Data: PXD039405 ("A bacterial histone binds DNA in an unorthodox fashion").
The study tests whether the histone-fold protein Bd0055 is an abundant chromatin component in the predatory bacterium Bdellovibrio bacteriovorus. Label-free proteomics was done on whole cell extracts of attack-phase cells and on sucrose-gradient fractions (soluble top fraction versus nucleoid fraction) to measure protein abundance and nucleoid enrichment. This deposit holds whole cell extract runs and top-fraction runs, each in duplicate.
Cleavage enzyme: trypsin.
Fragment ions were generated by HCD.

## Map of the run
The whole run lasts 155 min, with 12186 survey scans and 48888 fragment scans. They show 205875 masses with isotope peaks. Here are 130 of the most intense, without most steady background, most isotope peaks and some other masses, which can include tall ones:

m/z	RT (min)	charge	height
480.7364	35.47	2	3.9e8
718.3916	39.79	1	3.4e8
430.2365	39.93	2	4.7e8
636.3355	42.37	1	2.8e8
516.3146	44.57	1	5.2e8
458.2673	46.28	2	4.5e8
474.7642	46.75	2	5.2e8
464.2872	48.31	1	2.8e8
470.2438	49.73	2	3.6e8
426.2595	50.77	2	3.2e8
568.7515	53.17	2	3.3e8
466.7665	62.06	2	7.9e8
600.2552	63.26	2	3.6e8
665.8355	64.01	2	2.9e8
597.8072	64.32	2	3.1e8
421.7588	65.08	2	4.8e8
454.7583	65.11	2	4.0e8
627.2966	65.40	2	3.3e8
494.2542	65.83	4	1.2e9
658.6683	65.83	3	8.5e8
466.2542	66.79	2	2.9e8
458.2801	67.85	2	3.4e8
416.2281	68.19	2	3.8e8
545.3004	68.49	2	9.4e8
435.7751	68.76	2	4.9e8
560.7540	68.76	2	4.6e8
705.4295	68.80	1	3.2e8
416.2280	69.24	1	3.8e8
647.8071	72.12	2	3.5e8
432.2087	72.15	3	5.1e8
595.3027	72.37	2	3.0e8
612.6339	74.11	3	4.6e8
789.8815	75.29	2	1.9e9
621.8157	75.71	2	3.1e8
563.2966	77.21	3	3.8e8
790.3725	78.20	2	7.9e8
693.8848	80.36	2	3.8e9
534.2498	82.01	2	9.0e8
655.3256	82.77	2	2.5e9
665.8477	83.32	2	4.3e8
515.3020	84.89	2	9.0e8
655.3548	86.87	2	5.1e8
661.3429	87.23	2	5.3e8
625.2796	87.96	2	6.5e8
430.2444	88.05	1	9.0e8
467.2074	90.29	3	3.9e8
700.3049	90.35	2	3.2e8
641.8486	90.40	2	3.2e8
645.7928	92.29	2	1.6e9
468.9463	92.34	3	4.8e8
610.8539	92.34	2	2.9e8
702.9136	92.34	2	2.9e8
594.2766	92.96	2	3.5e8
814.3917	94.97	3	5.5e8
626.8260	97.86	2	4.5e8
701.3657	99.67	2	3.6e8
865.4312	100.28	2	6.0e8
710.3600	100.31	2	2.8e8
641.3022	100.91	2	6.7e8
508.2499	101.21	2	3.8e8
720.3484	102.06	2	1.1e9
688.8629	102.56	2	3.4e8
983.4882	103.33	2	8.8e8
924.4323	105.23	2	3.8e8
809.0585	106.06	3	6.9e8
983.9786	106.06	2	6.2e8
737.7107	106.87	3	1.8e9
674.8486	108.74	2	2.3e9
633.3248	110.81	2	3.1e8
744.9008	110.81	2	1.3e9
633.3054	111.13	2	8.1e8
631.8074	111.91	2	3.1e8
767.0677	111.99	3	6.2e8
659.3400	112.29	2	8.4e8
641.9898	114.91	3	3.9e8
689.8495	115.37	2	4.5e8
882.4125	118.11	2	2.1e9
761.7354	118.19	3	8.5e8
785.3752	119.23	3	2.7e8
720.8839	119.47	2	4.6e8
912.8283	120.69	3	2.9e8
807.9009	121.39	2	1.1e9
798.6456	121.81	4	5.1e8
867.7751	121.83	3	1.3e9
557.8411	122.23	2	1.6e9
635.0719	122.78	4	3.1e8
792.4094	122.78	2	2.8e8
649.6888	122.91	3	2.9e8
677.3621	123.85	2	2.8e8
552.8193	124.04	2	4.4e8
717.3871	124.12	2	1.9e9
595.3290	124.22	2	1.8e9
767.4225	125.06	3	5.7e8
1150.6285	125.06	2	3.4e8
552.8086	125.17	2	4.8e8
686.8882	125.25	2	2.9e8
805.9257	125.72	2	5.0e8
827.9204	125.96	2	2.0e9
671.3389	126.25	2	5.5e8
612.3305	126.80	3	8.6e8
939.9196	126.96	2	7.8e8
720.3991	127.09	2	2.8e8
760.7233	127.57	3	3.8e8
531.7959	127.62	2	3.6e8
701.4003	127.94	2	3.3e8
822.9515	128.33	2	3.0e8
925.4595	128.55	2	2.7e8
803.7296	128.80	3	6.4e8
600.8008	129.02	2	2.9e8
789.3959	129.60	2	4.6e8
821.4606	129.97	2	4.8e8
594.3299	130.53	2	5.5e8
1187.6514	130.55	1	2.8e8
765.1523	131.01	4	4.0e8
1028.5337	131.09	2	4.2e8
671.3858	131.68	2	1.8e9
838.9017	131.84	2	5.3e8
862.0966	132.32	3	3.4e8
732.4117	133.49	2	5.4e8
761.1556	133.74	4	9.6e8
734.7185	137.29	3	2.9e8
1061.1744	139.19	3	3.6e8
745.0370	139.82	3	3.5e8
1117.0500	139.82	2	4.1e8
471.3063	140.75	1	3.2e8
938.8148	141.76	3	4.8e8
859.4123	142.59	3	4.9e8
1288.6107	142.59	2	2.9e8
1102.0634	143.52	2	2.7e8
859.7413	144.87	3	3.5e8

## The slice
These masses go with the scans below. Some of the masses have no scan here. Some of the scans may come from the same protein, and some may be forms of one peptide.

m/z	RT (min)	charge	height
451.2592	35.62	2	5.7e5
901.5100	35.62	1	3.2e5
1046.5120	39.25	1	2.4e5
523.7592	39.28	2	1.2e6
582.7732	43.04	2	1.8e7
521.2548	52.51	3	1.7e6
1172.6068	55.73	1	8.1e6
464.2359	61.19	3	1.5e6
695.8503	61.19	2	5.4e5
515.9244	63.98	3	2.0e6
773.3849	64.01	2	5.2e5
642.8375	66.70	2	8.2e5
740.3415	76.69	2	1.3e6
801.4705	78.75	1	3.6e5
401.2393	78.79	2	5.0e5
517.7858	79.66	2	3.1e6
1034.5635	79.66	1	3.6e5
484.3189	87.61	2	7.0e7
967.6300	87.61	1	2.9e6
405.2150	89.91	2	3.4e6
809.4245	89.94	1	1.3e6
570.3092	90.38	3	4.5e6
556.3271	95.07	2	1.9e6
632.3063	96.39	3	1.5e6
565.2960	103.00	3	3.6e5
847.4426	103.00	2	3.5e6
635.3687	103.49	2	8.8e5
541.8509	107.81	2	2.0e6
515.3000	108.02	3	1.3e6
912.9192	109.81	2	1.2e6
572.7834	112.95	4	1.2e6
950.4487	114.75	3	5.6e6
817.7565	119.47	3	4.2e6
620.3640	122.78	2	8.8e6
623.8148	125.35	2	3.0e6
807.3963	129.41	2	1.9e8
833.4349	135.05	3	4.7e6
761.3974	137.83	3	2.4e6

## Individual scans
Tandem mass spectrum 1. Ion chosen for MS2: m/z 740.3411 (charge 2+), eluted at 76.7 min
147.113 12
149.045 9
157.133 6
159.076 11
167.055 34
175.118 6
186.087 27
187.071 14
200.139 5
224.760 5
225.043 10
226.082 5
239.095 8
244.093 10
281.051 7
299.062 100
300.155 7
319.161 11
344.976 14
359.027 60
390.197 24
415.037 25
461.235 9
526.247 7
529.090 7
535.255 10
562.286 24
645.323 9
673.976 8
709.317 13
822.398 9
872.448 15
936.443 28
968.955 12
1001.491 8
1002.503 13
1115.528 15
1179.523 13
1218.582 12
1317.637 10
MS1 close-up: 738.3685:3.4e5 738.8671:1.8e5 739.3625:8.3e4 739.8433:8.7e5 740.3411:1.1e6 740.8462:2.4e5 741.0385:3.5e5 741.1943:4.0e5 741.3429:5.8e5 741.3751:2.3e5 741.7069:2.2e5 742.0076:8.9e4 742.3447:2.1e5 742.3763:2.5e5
Top hit: DALNENLM[+15.9949]TAAGDK via the M+1 peak
Confidence: good, 90%
From: ABC transporter, ATP-binding protein (Bd3566, Q6MHH8)
Identified fragments:
  147.113 y1
  159.076 a2
  187.071 b2
  244.093 internal AGD
  300.155 b3
  319.161 y3
  390.197 y4
  461.235 y5
  562.286 y6
  645.323 y7-CH4SO
  709.317 y7
  822.398 y8
  872.448 y9-CH4SO
  936.443 y9
  1001.491 y10-CH4SO
  1002.503 y10-CH4SO M+1
  1115.528 y11-CH4SO
  1179.523 y11

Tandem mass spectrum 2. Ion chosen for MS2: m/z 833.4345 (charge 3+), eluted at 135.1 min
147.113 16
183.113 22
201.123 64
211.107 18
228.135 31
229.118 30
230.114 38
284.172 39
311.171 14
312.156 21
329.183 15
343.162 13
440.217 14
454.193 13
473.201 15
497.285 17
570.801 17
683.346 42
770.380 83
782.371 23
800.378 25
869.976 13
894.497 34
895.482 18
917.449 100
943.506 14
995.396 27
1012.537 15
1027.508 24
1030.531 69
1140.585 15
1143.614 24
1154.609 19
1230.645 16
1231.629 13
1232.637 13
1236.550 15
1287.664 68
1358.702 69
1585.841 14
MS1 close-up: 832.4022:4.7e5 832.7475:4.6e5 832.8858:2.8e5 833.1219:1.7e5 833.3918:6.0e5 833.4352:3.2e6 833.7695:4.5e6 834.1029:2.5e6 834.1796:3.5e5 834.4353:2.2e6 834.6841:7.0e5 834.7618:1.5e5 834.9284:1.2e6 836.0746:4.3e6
Top hit: EVTQQDVLNIAGSLLFSGENVHK
Confidence: firm, 99%
From: ABC transporter, ATP-binding protein (Bd3566, Q6MHH8)
Identified fragments:
  147.113 y1
  201.123 a2
  211.107 b2-H2O
  228.135 internal LN
  229.118 b2
  230.114 internal TQ
  284.172 y2
  311.171 internal VTQ-H2O
  312.156 b3-H2O
  329.183 internal VTQ
  343.162 internal QDV
  440.217 b4-H2O
  473.201 internal TQQD
  497.285 y4
  683.346 y6
  770.380 y7
  782.371 b7-H2O
  800.378 b7
  917.449 y8
  1027.508 b9
  1030.531 y9
  1140.585 b10
  1143.614 y10
  1230.645 y11
  1287.664 y12
  1358.702 y13
  1585.841 y15

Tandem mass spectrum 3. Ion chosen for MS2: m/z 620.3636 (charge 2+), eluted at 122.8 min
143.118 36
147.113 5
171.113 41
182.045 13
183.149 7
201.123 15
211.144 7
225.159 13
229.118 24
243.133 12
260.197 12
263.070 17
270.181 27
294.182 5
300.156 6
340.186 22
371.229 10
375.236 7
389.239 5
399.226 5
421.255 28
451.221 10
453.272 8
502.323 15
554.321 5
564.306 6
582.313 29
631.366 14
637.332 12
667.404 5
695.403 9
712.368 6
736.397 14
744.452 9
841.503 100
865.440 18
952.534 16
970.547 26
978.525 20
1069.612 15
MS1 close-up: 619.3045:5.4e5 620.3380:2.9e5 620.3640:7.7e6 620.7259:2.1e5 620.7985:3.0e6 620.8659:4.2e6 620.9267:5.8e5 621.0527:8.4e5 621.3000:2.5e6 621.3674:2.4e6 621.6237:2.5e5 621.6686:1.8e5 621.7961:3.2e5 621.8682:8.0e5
Top hit: GLVEPLELELK
Confidence: firm, 99%
From: Putative N6-adenine-specific DNA methylase (Bd0946, Q6MPB2)
Identified fragments:
  143.118 a2
  147.113 y1
  171.113 b2
  183.149 internal PL-CO
  201.123 internal VE-CO
  211.144 internal PL
  229.118 internal VE
  243.133 internal LE
  260.197 y2
  270.181 b3
  340.186 internal EPL
  371.229 y3-H2O
  389.239 y3
  399.226 b4
  421.255 y7^2
  453.272 internal PLEL
  502.323 y4
  582.313 internal PLELE
  631.366 y5
  744.452 y6
  841.503 y7
  952.534 y8-H2O
  970.547 y8
  1069.612 y9
Further peaks fit a co-eluting peptide: DM[+15.9949]LEVFDISR [z=2] - b2 263.070, y3 375.236, y5 637.332, y6 736.397, y7 865.440, y8 978.525

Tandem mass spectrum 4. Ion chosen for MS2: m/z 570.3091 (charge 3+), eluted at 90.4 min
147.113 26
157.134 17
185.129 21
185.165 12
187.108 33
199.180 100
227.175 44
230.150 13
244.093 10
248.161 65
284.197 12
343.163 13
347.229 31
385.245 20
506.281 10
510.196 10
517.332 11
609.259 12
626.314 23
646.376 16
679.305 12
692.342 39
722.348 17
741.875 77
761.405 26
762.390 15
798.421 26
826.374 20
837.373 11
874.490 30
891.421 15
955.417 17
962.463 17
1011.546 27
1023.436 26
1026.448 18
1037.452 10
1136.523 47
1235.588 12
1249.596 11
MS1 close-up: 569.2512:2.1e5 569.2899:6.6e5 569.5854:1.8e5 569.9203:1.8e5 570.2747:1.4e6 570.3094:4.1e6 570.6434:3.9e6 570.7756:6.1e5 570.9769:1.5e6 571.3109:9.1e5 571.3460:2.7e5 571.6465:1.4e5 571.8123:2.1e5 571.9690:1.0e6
Top hit: ILVDQEHLDEGIVTK
Confidence: firm, 99%
From: ABC transporter, ATP-binding protein (Bd3566, Q6MHH8)
Identified fragments:
  147.113 y1
  199.180 a2
  227.175 b2
  230.150 y2-H2O
  244.093 internal DQ
  248.161 y2
  343.163 internal VDQ
  347.229 y3
  506.281 y9^2
  510.196 internal DQEH
  517.332 y5
  626.314 y11-NH3^2
  646.376 y6
  692.342 y12^2
  741.875 y13^2
  761.405 y7
  798.421 y14^2
  874.490 y8
  1011.546 y9
  1249.596 b11

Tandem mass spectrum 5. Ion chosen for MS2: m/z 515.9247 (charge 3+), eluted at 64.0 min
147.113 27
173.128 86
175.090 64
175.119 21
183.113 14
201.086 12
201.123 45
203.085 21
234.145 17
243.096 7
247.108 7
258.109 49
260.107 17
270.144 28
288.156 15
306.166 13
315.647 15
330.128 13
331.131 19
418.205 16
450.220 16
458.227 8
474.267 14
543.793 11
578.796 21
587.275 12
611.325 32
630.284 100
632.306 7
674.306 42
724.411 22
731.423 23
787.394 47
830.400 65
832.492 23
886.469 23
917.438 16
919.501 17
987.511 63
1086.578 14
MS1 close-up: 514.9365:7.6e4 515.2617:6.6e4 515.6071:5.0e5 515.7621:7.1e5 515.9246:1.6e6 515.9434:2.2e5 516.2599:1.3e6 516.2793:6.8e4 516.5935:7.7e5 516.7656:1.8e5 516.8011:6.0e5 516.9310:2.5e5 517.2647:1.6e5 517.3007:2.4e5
Top hit: AMGAEVTVLSHSESK
Confidence: firm, 99%
From: NADP-dependent alcohol dehydrogenase (adhA, Q6MPF5)
Identified fragments:
  147.113 y1
  175.090 a2
  203.085 b2
  234.145 y2
  258.109 internal GAE
  260.107 b3
  450.220 y4
  543.793 y10^2
  587.275 y5
  674.306 y6
  787.394 y7
  886.469 y8
  987.511 y9
  1086.578 y10
Further peaks fit a co-eluting peptide: SISIPDQDR [z=2] - y1 175.119, b2 201.123, b3 288.156, y3 418.205, y5 630.284, y7 830.400

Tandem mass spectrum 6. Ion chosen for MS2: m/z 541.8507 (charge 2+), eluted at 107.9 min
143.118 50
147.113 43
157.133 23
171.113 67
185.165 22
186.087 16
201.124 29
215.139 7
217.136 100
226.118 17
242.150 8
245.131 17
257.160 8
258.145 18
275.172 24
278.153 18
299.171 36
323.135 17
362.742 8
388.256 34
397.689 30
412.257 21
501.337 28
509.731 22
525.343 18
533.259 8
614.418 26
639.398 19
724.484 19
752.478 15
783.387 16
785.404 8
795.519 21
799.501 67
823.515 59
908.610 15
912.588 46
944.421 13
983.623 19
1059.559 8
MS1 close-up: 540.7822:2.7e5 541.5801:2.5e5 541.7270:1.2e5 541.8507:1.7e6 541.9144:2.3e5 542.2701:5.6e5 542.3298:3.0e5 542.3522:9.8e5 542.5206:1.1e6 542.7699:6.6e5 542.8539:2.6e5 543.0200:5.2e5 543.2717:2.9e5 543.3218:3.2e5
Top hit: VALGQILLQK
Confidence: firm, 99%
From: ABC transporter, ATP-binding protein (Bd3566, Q6MHH8)
Identified fragments:
  143.118 a2
  147.113 y1
  171.113 b2
  186.087 internal GQ
  242.150 internal QI
  257.160 y2-H2O
  258.145 y2-NH3
  275.172 y2
  299.171 internal LGQ
  388.256 y3
  412.257 internal LGQI
  501.337 y4
  614.418 y5
  799.501 y7
  912.588 y8
  983.623 y9

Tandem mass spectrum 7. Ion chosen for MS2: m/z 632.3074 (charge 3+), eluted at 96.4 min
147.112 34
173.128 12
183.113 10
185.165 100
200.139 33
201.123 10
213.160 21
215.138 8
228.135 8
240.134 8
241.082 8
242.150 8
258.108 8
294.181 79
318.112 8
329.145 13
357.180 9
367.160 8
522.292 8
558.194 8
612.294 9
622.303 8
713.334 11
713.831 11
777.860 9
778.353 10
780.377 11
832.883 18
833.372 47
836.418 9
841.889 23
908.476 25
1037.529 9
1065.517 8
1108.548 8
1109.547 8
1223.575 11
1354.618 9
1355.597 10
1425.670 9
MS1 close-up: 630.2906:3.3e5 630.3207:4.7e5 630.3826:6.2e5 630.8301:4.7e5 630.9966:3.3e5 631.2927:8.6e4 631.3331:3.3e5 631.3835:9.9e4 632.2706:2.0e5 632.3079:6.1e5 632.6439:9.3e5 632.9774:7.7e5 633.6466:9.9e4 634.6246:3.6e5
Top hit: VIQEAMDAEKEELDFK
Confidence: firm, 99%
From: Putative N6-adenine-specific DNA methylase (Bd0946, Q6MPB2)
Identified fragments:
  147.112 y1
  185.165 a2
  213.160 b2
  242.150 internal IQ
  258.108 internal QE
  294.181 y2
  318.112 internal AMD
  329.145 internal QEA
  522.292 y4
  612.294 y10^2
  713.334 y12^2
  713.831 y12^2 M+1
  777.860 y13^2
  780.377 y6
  832.883 y14-H2O^2
  833.372 y14-NH3^2
  841.889 y14^2
  908.476 y7
  1037.529 y8
  1108.548 y9
  1109.547 y9 M+1
  1223.575 y10
  1354.618 y11
  1355.597 b12-H2O
  1425.670 y12

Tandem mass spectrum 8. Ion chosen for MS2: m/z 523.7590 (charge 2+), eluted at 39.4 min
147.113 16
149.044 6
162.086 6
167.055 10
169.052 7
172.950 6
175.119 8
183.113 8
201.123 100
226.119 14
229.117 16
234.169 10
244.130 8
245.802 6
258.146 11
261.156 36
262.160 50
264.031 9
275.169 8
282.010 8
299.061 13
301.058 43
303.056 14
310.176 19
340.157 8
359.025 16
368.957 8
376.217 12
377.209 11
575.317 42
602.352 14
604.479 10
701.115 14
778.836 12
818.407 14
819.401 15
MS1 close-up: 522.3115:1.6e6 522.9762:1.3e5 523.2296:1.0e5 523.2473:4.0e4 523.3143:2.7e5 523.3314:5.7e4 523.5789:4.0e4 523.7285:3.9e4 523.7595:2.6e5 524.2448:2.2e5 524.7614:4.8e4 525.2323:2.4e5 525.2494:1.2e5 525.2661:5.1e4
Top hit: DLNEGAATQK
Confidence: firm, 99%
From: ABC transporter, ATP-binding protein (Bd3566, Q6MHH8)
Identified fragments:
  147.113 y1
  201.123 a2
  226.119 internal AAT-H2O
  229.117 b2
  244.130 internal AAT
  258.146 y2-NH3
  275.169 y2
  376.217 y3
  575.317 y6
  818.407 y8

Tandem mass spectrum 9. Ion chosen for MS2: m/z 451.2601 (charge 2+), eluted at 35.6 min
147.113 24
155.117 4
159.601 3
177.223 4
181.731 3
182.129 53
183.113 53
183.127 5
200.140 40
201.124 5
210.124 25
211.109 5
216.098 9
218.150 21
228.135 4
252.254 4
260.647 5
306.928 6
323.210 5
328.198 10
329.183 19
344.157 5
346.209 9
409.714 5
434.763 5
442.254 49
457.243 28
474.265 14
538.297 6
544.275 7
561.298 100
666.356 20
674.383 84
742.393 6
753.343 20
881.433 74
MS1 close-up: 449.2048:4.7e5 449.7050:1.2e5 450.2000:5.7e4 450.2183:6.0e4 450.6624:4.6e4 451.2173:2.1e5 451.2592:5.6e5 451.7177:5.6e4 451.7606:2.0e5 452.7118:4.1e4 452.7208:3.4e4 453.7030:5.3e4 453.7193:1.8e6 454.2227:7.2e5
Top hit: QVLSQQAK
Confidence: firm, 99%
From: ABC transporter, ATP-binding protein (Bd3566, Q6MHH8)
Identified fragments:
  147.113 y1
  200.140 a2
  201.124 y2-NH3
  210.124 b2-H2O
  211.109 b2-NH3
  216.098 internal SQ
  218.150 y2
  228.135 b2
  323.210 b3-H2O
  328.198 y3-H2O
  329.183 y3-NH3
  344.157 internal SQQ
  346.209 y3
  442.254 precursor-H2O^2
  457.243 y4-NH3
  474.265 y4
  538.297 b5-H2O
  544.275 y5-NH3
  561.298 y5
  666.356 b6-H2O
  674.383 y6

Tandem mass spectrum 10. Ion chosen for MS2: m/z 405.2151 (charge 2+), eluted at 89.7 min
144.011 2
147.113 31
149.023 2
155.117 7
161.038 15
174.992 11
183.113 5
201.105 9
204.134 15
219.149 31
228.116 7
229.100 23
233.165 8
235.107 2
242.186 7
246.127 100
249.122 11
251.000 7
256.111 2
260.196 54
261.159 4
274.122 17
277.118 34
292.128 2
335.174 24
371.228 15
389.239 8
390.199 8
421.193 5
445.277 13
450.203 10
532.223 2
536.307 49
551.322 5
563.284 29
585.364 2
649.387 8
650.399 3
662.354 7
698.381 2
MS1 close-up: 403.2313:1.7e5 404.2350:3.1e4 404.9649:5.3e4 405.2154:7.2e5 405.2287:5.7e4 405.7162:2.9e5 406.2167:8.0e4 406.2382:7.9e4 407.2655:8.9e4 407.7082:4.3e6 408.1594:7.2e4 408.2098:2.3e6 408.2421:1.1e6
Top hit: FVLDMGK
Confidence: firm, 99%
From: NADP-dependent alcohol dehydrogenase (adhA, Q6MPF5)
Identified fragments:
  147.113 y1
  204.134 y2
  219.149 a2
  335.174 y3
  450.203 y4
  563.284 y5
  662.354 y6

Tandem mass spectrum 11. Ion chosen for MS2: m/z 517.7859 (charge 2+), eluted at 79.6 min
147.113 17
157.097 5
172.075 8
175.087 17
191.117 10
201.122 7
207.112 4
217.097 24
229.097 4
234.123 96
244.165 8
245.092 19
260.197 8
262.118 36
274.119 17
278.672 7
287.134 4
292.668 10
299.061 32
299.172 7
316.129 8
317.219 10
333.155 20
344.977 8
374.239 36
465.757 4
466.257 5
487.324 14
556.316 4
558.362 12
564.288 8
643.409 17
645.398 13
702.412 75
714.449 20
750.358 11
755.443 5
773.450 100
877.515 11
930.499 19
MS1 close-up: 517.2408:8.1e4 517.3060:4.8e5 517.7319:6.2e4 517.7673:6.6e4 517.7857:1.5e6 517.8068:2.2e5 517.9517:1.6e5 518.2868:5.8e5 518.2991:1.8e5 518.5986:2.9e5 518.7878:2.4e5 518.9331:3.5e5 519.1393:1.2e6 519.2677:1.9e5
Top hit: NFAGSAIGGLK
Confidence: firm, 99%
From: NADP-dependent alcohol dehydrogenase (adhA, Q6MPF5)
Identified fragments:
  147.113 y1
  234.123 a2
  244.165 y5^2
  245.092 b2-NH3
  260.197 y2
  262.118 b2
  287.134 internal AGSA
  299.172 internal AIGG
  316.129 b3-NH3
  317.219 y3
  333.155 b3
  374.239 y4
  487.324 y5
  558.362 y6
  645.398 y7
  702.412 y8
  755.443 y9-H2O
  773.450 y9

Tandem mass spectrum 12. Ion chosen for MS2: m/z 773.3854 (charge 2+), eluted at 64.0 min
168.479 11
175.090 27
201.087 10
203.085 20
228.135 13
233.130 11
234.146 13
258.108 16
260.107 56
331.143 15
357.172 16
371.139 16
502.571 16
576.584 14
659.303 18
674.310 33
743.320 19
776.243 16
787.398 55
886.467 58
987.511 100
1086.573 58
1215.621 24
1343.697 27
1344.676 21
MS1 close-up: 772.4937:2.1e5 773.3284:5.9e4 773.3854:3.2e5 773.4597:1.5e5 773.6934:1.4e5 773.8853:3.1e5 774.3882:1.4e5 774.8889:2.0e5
The same neutral mass as scan 5, at another charge and at about the same time. Recurring here: scan 5's b2, b3, y2, y6, y7, y8, y9 and y10.
Top hit: AMGAEVTVLSHSESK
Confidence: firm, 99%
From: NADP-dependent alcohol dehydrogenase (adhA, Q6MPF5)
Identified fragments:
  175.090 a2
  201.087 internal AE
  203.085 b2
  234.146 y2
  258.108 internal GAE
  260.107 b3
  331.143 b4
  674.310 y6
  787.398 y7
  886.467 y8
  987.511 y9
  1086.573 y10
  1215.621 y11
  1343.697 y13

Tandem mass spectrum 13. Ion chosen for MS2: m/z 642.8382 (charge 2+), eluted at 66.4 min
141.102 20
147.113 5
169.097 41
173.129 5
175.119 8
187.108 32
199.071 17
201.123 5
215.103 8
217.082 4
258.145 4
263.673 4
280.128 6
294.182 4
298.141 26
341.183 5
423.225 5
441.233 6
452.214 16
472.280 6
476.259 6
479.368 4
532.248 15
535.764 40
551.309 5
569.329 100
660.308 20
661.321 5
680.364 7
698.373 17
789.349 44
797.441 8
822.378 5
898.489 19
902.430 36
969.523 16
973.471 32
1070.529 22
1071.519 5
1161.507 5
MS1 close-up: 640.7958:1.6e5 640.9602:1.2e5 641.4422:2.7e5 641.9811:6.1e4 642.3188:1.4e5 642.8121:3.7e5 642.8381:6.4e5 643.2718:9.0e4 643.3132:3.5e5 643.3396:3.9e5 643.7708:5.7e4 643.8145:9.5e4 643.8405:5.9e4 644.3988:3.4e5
Top hit: ESVATVEPPVEK
Confidence: firm, 99%
From: Putative N6-adenine-specific DNA methylase (Bd0946, Q6MPB2)
Identified fragments:
  147.113 y1
  199.071 b2-H2O
  217.082 b2
  258.145 y2-H2O
  294.182 internal PPV
  298.141 b3-H2O
  423.225 internal VEPP
  441.233 y8-NH3^2
  472.280 y4
  476.259 y9-H2O^2
  569.329 y5
  680.364 y6-H2O
  698.373 y6
  797.441 y7
  898.489 y8
  969.523 y9
Further peaks fit a co-eluting peptide: DVPAIEQNAGDR [z=2] - y1 175.119, b2 215.103, y5 532.248, y6 660.308, y7 789.349, y8 902.430, y9 973.471, y10 1070.529

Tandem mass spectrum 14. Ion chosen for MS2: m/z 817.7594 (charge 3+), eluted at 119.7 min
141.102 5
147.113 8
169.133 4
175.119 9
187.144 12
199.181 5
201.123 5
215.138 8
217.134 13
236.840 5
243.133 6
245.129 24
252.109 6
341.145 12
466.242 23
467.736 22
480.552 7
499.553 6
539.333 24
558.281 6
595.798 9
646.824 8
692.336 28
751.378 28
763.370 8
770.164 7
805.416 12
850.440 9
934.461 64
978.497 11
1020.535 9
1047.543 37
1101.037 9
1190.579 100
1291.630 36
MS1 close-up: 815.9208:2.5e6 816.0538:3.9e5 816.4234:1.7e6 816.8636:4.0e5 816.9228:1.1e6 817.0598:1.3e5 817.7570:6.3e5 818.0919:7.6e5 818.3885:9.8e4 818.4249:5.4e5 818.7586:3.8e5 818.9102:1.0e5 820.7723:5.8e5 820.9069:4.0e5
Top hit: HNITPEIELITPDQVNVAYER
Confidence: firm, 99%
From: NADP-dependent alcohol dehydrogenase (adhA, Q6MPF5)
Identified fragments:
  175.119 y1
  187.144 internal IT-CO
  215.138 internal IT
  243.133 internal EI
  252.109 b2
  341.145 internal PDQ
  466.242 b4
  467.736 b8^2
  595.798 y10^2
  692.336 b6
  751.378 y6
  805.416 b7
  850.440 y7
  934.461 b8
  978.497 y8
  1047.543 b9
  1190.579 y10
  1291.630 y11

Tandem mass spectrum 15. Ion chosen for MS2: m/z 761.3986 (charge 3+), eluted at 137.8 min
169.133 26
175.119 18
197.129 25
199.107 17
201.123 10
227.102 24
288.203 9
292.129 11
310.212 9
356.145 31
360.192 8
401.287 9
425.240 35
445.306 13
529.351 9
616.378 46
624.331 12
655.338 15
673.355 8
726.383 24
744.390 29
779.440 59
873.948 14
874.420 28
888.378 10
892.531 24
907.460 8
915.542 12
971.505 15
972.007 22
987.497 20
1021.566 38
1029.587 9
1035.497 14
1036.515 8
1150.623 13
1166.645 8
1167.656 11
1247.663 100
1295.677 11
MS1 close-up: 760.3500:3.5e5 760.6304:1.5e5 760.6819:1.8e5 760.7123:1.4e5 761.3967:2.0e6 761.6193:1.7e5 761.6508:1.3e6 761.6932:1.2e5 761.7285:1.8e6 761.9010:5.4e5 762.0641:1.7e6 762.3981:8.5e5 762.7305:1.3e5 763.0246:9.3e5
Top hit: PVLDFTAYQPEELYSQILR
Confidence: firm, 99%
From: Putative N6-adenine-specific DNA methylase (Bd0946, Q6MPB2)
Identified fragments:
  169.133 a2
  175.119 y1
  197.129 b2
  199.107 internal PE-CO
  227.102 internal PE
  288.203 y2
  292.129 internal YQ
  310.212 b3
  356.145 internal PEE
  401.287 y3
  425.240 b4
  529.351 y4
  616.378 y5
  624.331 y10^2
  655.338 b6-H2O
  673.355 b6
  726.383 b7-H2O
  744.390 b7
  779.440 y6
  892.531 y7
  907.460 b8
  1021.566 y8
  1247.663 y10

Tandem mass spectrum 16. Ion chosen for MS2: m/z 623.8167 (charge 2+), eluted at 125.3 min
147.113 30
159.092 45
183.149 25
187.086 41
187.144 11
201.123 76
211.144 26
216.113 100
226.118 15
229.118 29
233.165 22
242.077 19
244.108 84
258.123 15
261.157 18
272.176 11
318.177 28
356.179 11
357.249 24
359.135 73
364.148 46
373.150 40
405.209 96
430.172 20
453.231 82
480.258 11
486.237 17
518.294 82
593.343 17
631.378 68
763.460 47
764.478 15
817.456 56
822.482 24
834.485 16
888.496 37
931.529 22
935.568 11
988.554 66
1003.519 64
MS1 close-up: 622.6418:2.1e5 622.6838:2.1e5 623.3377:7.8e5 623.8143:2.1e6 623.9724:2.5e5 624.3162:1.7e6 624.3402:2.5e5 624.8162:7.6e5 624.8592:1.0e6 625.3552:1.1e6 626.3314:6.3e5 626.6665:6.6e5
Top hit: GWDAWILSGNK
Confidence: firm, 99%
From: Putative N6-adenine-specific DNA methylase (Bd0946, Q6MPB2)
Identified fragments:
  147.113 y1
  159.092 W immonium
  201.123 internal LS
  216.113 a2
  244.108 b2
  258.123 internal AW
  261.157 y2
  318.177 y3
  359.135 b3
  373.150 internal WDA
  405.209 y4
  430.172 b4
  486.237 internal DAWI
  518.294 y5
  631.378 y6
  817.456 y7
  888.496 y8
  1003.519 y9

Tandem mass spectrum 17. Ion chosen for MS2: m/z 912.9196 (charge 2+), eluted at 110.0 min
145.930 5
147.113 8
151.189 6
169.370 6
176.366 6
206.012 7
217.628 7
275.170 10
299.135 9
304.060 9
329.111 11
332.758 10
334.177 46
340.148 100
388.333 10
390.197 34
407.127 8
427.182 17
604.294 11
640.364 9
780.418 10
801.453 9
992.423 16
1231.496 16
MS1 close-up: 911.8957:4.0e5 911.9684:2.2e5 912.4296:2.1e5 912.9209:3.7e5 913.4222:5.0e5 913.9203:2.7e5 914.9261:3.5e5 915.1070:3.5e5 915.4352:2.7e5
Top hit: LGYLEQESDWDVDQK
Confidence: good, 90%
From: ABC transporter, ATP-binding protein (Bd3566, Q6MHH8)
Identified fragments:
  147.113 y1
  275.170 y2
  334.177 b3
  390.197 y3
  604.294 y5
  992.423 y8

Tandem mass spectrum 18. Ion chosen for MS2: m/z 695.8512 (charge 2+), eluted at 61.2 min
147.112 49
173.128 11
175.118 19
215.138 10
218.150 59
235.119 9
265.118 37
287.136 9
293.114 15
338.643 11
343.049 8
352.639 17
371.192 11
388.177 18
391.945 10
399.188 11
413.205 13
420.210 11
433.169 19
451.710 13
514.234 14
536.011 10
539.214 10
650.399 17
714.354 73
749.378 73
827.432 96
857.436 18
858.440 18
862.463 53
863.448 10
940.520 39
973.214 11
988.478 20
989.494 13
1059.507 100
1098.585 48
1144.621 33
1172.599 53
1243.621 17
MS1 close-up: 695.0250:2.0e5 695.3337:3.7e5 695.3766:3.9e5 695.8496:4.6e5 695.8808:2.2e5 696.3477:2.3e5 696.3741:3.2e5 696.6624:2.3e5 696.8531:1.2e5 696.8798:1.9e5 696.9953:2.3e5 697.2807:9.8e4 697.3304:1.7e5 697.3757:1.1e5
Top hit: YEGTIITVSHDR
Confidence: firm, 99%
From: ABC transporter, ATP-binding protein (Bd3566, Q6MHH8)
Identified fragments:
  175.118 y1
  265.118 a2
  293.114 b2
  433.169 b4-H2O
  514.234 y4
  714.354 y6
  827.432 y7
  940.520 y8
  1098.585 y10

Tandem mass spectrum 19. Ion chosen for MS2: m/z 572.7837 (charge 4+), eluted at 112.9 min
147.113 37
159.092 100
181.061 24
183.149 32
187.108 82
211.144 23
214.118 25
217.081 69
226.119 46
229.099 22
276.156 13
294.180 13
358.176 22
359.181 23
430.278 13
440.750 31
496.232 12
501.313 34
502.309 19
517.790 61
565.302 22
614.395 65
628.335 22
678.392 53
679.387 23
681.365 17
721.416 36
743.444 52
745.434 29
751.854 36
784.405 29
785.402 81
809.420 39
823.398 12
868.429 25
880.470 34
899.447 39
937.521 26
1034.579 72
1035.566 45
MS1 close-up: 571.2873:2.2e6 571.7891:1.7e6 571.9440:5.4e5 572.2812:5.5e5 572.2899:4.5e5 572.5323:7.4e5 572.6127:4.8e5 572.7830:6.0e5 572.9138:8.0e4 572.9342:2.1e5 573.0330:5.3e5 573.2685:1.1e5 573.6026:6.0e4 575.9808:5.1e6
Top hit: DEWGPGHFPMVPGHEIAGVVR via the M+1 peak
Confidence: good, 90%
From: NADP-dependent alcohol dehydrogenase (adhA, Q6MPF5)
Identified fragments:
  159.092 W immonium
  217.081 a2
  430.278 y4
  440.750 y8^2
  501.313 y5
  517.790 y10^2
  614.395 y6
  681.365 y13^2
  743.444 y7
  937.521 y9
  1034.579 y10

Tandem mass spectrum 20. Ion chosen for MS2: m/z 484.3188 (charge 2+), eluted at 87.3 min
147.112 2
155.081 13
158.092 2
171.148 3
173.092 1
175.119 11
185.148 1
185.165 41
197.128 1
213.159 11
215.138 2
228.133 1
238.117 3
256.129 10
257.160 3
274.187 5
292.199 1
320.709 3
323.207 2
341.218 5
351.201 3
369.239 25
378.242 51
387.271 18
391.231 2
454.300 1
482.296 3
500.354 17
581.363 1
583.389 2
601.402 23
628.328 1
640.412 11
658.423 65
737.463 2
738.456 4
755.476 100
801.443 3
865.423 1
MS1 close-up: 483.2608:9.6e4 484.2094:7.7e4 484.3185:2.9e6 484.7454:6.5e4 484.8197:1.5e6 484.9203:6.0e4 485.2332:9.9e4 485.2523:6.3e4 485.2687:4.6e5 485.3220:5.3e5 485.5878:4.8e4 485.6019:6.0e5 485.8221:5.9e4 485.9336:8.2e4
Top hit: VLPGTIIVR
Confidence: firm, 99%
From: Large ribosomal subunit protein bL27 (rpmA, Q6MGS4)
Identified fragments:
  155.081 internal PG
  158.092 y1-NH3
  175.119 y1
  185.165 a2
  197.128 internal TI-H2O
  213.159 b2
  215.138 internal TI
  238.117 internal PGT-H2O
  256.129 internal PGT
  257.160 y2-NH3
  274.187 y2
  292.199 b3-H2O
  320.709 y6-H2O^2
  369.239 y7-H2O^2
  378.242 y7^2
  387.271 y3
  482.296 internal PGTII
  500.354 y4
  581.363 b6
  583.389 y5-H2O
  601.402 y5
  640.412 y6-H2O
  658.423 y6
  737.463 y7-H2O
  738.456 y7-NH3
  755.476 y7

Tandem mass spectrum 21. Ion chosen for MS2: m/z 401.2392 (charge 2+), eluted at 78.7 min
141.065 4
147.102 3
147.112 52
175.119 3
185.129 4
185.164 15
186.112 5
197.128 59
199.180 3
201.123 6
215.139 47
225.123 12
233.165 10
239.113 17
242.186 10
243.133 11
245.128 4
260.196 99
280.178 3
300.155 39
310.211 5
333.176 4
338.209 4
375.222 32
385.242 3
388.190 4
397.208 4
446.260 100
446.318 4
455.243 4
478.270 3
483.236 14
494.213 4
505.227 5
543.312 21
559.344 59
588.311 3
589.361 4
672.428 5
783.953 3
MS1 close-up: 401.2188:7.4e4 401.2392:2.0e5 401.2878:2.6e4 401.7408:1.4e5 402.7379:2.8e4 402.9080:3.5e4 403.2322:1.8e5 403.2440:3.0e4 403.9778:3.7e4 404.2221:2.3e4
Top hit: ELIADLK
Confidence: firm, 98%
From: Putative N6-adenine-specific DNA methylase (Bd0946, Q6MPB2)
Identified fragments:
  147.112 y1
  185.129 internal IA
  215.139 a2
  225.123 b2-H2O
  242.186 y2-H2O
  243.133 b2
  260.196 y2
  280.178 y5^2
  300.155 internal IAD
  338.209 b3-H2O
  375.222 y3
  446.260 y4
  559.344 y5
  672.428 y6

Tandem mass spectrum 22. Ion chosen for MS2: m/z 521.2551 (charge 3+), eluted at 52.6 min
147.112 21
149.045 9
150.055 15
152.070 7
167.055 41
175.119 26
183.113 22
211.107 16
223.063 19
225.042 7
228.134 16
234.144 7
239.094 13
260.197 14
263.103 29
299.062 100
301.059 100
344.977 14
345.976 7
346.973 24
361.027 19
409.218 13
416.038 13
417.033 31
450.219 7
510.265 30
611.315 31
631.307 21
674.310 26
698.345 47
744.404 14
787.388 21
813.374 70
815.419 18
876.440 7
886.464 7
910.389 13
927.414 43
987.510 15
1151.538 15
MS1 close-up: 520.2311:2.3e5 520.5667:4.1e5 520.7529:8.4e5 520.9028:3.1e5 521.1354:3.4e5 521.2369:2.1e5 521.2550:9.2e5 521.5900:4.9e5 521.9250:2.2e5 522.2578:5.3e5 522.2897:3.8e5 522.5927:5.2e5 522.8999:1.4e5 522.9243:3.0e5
Against scan 12, the neutral mass is about 15.99 Da heavier. Recurring here: that scan's y2, y6, y7, y8 and y9.
Top hit: AM[+15.9949]GAEVTVLSHSESK
Confidence: good, 90%
From: NADP-dependent alcohol dehydrogenase (adhA, Q6MPF5)
Identified fragments:
  147.112 y1
  234.144 y2
  450.219 y4
  674.310 y6
  787.388 y7
  886.464 y8
  987.510 y9

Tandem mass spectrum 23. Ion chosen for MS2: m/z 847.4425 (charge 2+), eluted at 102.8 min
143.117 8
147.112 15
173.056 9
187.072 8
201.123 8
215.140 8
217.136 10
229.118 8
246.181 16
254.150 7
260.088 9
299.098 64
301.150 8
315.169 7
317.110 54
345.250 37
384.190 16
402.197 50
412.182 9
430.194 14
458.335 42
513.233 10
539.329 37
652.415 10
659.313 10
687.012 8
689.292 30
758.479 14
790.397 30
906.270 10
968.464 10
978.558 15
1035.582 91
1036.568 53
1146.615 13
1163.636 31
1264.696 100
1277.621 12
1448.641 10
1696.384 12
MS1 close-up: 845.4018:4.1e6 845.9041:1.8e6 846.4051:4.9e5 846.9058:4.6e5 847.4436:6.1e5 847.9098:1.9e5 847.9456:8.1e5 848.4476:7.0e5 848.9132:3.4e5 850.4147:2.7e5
Top hit: DGSGITQGGYSNVIVVK
Confidence: firm, 99%
From: NADP-dependent alcohol dehydrogenase (adhA, Q6MPF5)
Identified fragments:
  147.112 y1
  173.056 b2
  215.140 internal IT
  246.181 y2
  260.088 b3
  299.098 b4-H2O
  301.150 internal SNV
  315.169 internal GSGI
  317.110 b4
  345.250 y3
  402.197 a5
  412.182 b5-H2O
  430.194 b5
  458.335 y4
  513.233 b6-H2O
  758.479 y7
  978.558 y9
  1035.582 y10
  1146.615 y11-NH3
  1163.636 y11
  1264.696 y12

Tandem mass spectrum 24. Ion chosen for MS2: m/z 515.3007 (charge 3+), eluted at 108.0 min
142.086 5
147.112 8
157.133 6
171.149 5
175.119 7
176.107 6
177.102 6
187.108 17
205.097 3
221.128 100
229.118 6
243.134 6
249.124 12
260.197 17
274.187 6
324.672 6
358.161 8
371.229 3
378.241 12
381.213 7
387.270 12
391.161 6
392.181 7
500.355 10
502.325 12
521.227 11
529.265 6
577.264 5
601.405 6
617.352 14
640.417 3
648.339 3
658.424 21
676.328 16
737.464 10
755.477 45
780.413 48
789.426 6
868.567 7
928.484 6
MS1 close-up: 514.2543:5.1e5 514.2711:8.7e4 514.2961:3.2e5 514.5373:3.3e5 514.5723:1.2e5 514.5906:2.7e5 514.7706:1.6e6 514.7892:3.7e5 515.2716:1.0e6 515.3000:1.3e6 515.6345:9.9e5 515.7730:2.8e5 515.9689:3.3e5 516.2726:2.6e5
Relative to scan 20, this peptide measures about 576.26 Da heavier. Shared peaks include scan 20's y1, y2, y3, y4, y5, y6, y7 and y7^2.
Top hit: FGGEK[+58.0055]VLPGTIIVR
Confidence: fair, 75%
From: Large ribosomal subunit protein bL27 (rpmA, Q6MGS4), if the peptide is right
Identified fragments:
  175.119 y1
  177.102 a2
  205.097 b2
  274.187 y2
  378.241 y7^2
  387.270 y3
  391.161 b4
  500.355 y4
  577.264 b5
  601.405 y5
  640.417 y6-H2O
  648.339 a6
  658.424 y6
  676.328 b6
  737.464 y7-H2O
  755.477 y7
  868.567 y8

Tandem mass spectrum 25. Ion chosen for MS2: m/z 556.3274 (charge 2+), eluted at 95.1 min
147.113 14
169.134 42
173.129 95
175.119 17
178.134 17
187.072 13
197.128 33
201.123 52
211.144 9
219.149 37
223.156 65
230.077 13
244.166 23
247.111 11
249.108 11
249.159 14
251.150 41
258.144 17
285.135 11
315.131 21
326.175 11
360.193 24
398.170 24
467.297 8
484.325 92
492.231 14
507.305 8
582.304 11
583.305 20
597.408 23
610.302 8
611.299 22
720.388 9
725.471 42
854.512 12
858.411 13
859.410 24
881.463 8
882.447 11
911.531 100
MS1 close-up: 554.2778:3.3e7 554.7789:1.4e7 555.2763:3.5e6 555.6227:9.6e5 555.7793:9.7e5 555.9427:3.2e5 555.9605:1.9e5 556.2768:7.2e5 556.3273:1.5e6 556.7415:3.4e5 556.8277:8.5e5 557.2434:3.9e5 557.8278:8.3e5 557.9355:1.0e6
Top hit: SLGEQIPLVR
Confidence: firm, 99%
From: ABC transporter, ATP-binding protein (Bd3566, Q6MHH8)
Identified fragments:
  173.129 a2
  175.119 y1
  187.072 internal GE
  201.123 b2
  211.144 internal IP
  258.144 b3
  315.131 internal GEQ
  467.297 y4-NH3
  484.325 y4
  597.408 y5
  611.299 b6-NH3
  725.471 y6
  854.512 y7
  911.531 y8

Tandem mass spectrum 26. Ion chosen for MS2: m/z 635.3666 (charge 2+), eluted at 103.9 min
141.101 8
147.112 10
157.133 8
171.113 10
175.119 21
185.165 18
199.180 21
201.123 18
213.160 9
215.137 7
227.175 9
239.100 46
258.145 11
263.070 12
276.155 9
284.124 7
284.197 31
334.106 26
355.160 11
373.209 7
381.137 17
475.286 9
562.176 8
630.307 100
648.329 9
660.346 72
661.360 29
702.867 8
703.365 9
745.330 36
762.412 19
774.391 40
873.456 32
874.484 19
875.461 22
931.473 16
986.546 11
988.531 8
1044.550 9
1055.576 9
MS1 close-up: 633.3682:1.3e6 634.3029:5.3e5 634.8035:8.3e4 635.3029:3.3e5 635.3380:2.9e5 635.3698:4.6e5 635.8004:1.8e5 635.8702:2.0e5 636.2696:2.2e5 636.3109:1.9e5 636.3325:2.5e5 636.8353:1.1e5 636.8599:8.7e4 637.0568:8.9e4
Top hit: GLIIVNPPYGAR
Confidence: firm, 99%
From: Putative N6-adenine-specific DNA methylase (Bd0946, Q6MPB2)
Identified fragments:
  171.113 b2
  175.119 y1
  284.197 b3
  660.346 y6
  774.391 y7
  873.456 y8
  986.546 y9

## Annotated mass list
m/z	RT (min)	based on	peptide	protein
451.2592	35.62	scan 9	QVLSQQAK	ABC transporter, ATP-binding protein (Q6MHH8)
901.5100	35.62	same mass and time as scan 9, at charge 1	QVLSQQAK	ABC transporter, ATP-binding protein (Q6MHH8)
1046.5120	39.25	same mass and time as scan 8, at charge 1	DLNEGAATQK	ABC transporter, ATP-binding protein (Q6MHH8)
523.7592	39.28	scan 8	DLNEGAATQK	ABC transporter, ATP-binding protein (Q6MHH8)
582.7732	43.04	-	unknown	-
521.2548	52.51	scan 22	AM[+15.9949]GAEVTVLSHSESK	adhA
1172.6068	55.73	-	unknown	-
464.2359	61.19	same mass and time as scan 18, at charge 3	YEGTIITVSHDR	ABC transporter, ATP-binding protein (Q6MHH8)
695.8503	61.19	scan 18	YEGTIITVSHDR	ABC transporter, ATP-binding protein (Q6MHH8)
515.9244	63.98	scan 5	AMGAEVTVLSHSESK	adhA
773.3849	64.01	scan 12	AMGAEVTVLSHSESK	adhA
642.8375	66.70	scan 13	ESVATVEPPVEK	Putative N6-adenine-specific DNA methylase (Q6MPB2)
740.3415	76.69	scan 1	DALNENLM[+15.9949]TAAGDK via the M+1 peak	ABC transporter, ATP-binding protein (Q6MHH8)
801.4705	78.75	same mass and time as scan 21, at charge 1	ELIADLK	Putative N6-adenine-specific DNA methylase (Q6MPB2)
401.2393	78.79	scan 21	ELIADLK	Putative N6-adenine-specific DNA methylase (Q6MPB2)
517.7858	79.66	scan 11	NFAGSAIGGLK	adhA
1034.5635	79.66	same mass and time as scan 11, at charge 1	NFAGSAIGGLK	adhA
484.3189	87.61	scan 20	VLPGTIIVR	rpmA
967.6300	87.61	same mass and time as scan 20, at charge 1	VLPGTIIVR	rpmA
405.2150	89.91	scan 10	FVLDMGK	adhA
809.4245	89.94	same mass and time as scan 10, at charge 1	FVLDMGK	adhA
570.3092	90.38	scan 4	ILVDQEHLDEGIVTK	ABC transporter, ATP-binding protein (Q6MHH8)
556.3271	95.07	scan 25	SLGEQIPLVR	ABC transporter, ATP-binding protein (Q6MHH8)
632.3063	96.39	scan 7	VIQEAMDAEKEELDFK	Putative N6-adenine-specific DNA methylase (Q6MPB2)
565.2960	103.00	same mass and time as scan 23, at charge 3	DGSGITQGGYSNVIVVK	adhA
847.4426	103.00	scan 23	DGSGITQGGYSNVIVVK	adhA
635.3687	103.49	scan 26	GLIIVNPPYGAR	Putative N6-adenine-specific DNA methylase (Q6MPB2)
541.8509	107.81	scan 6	VALGQILLQK	ABC transporter, ATP-binding protein (Q6MHH8)
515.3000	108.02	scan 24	FGGEK[+58.0055]VLPGTIIVR (uncertain)	rpmA, if the peptide is right
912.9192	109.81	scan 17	LGYLEQESDWDVDQK	ABC transporter, ATP-binding protein (Q6MHH8)
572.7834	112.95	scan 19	DEWGPGHFPMVPGHEIAGVVR via the M+1 peak	adhA
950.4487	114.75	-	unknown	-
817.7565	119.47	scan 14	HNITPEIELITPDQVNVAYER	adhA
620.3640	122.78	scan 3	GLVEPLELELK	Putative N6-adenine-specific DNA methylase (Q6MPB2)
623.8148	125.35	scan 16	GWDAWILSGNK	Putative N6-adenine-specific DNA methylase (Q6MPB2)
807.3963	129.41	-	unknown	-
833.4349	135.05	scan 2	EVTQQDVLNIAGSLLFSGENVHK	ABC transporter, ATP-binding protein (Q6MHH8)
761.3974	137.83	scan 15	PVLDFTAYQPEELYSQILR	Putative N6-adenine-specific DNA methylase (Q6MPB2)

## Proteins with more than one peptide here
- Scans 1, 2, 4, 6, 8, 9, 17, 18 and 25: 9 peptides of ABC transporter, ATP-binding protein (Bd3566, Q6MHH8). These scans cover residues 62-76, 82-96, 231-238, 340-349, 388-410, 423-432, 460-471, 512-521 and 568-581 of its 622 residues.
- Scans 3, 7, 13, 15, 16, 21 and 26: 7 peptides of Putative N6-adenine-specific DNA methylase (Bd0946, Q6MPB2). These scans cover residues 11-21, 60-78, 239-254, 286-309 and 333-350 of its 374 residues.
- Scans 5, 10, 11, 12, 14, 19, 22 and 23: 6 peptides of NADP-dependent alcohol dehydrogenase (adhA, Q6MPF5). These scans cover residues 50-70, 122-138, 197-211, 289-299, 311-331 and 341-347 of its 348 residues.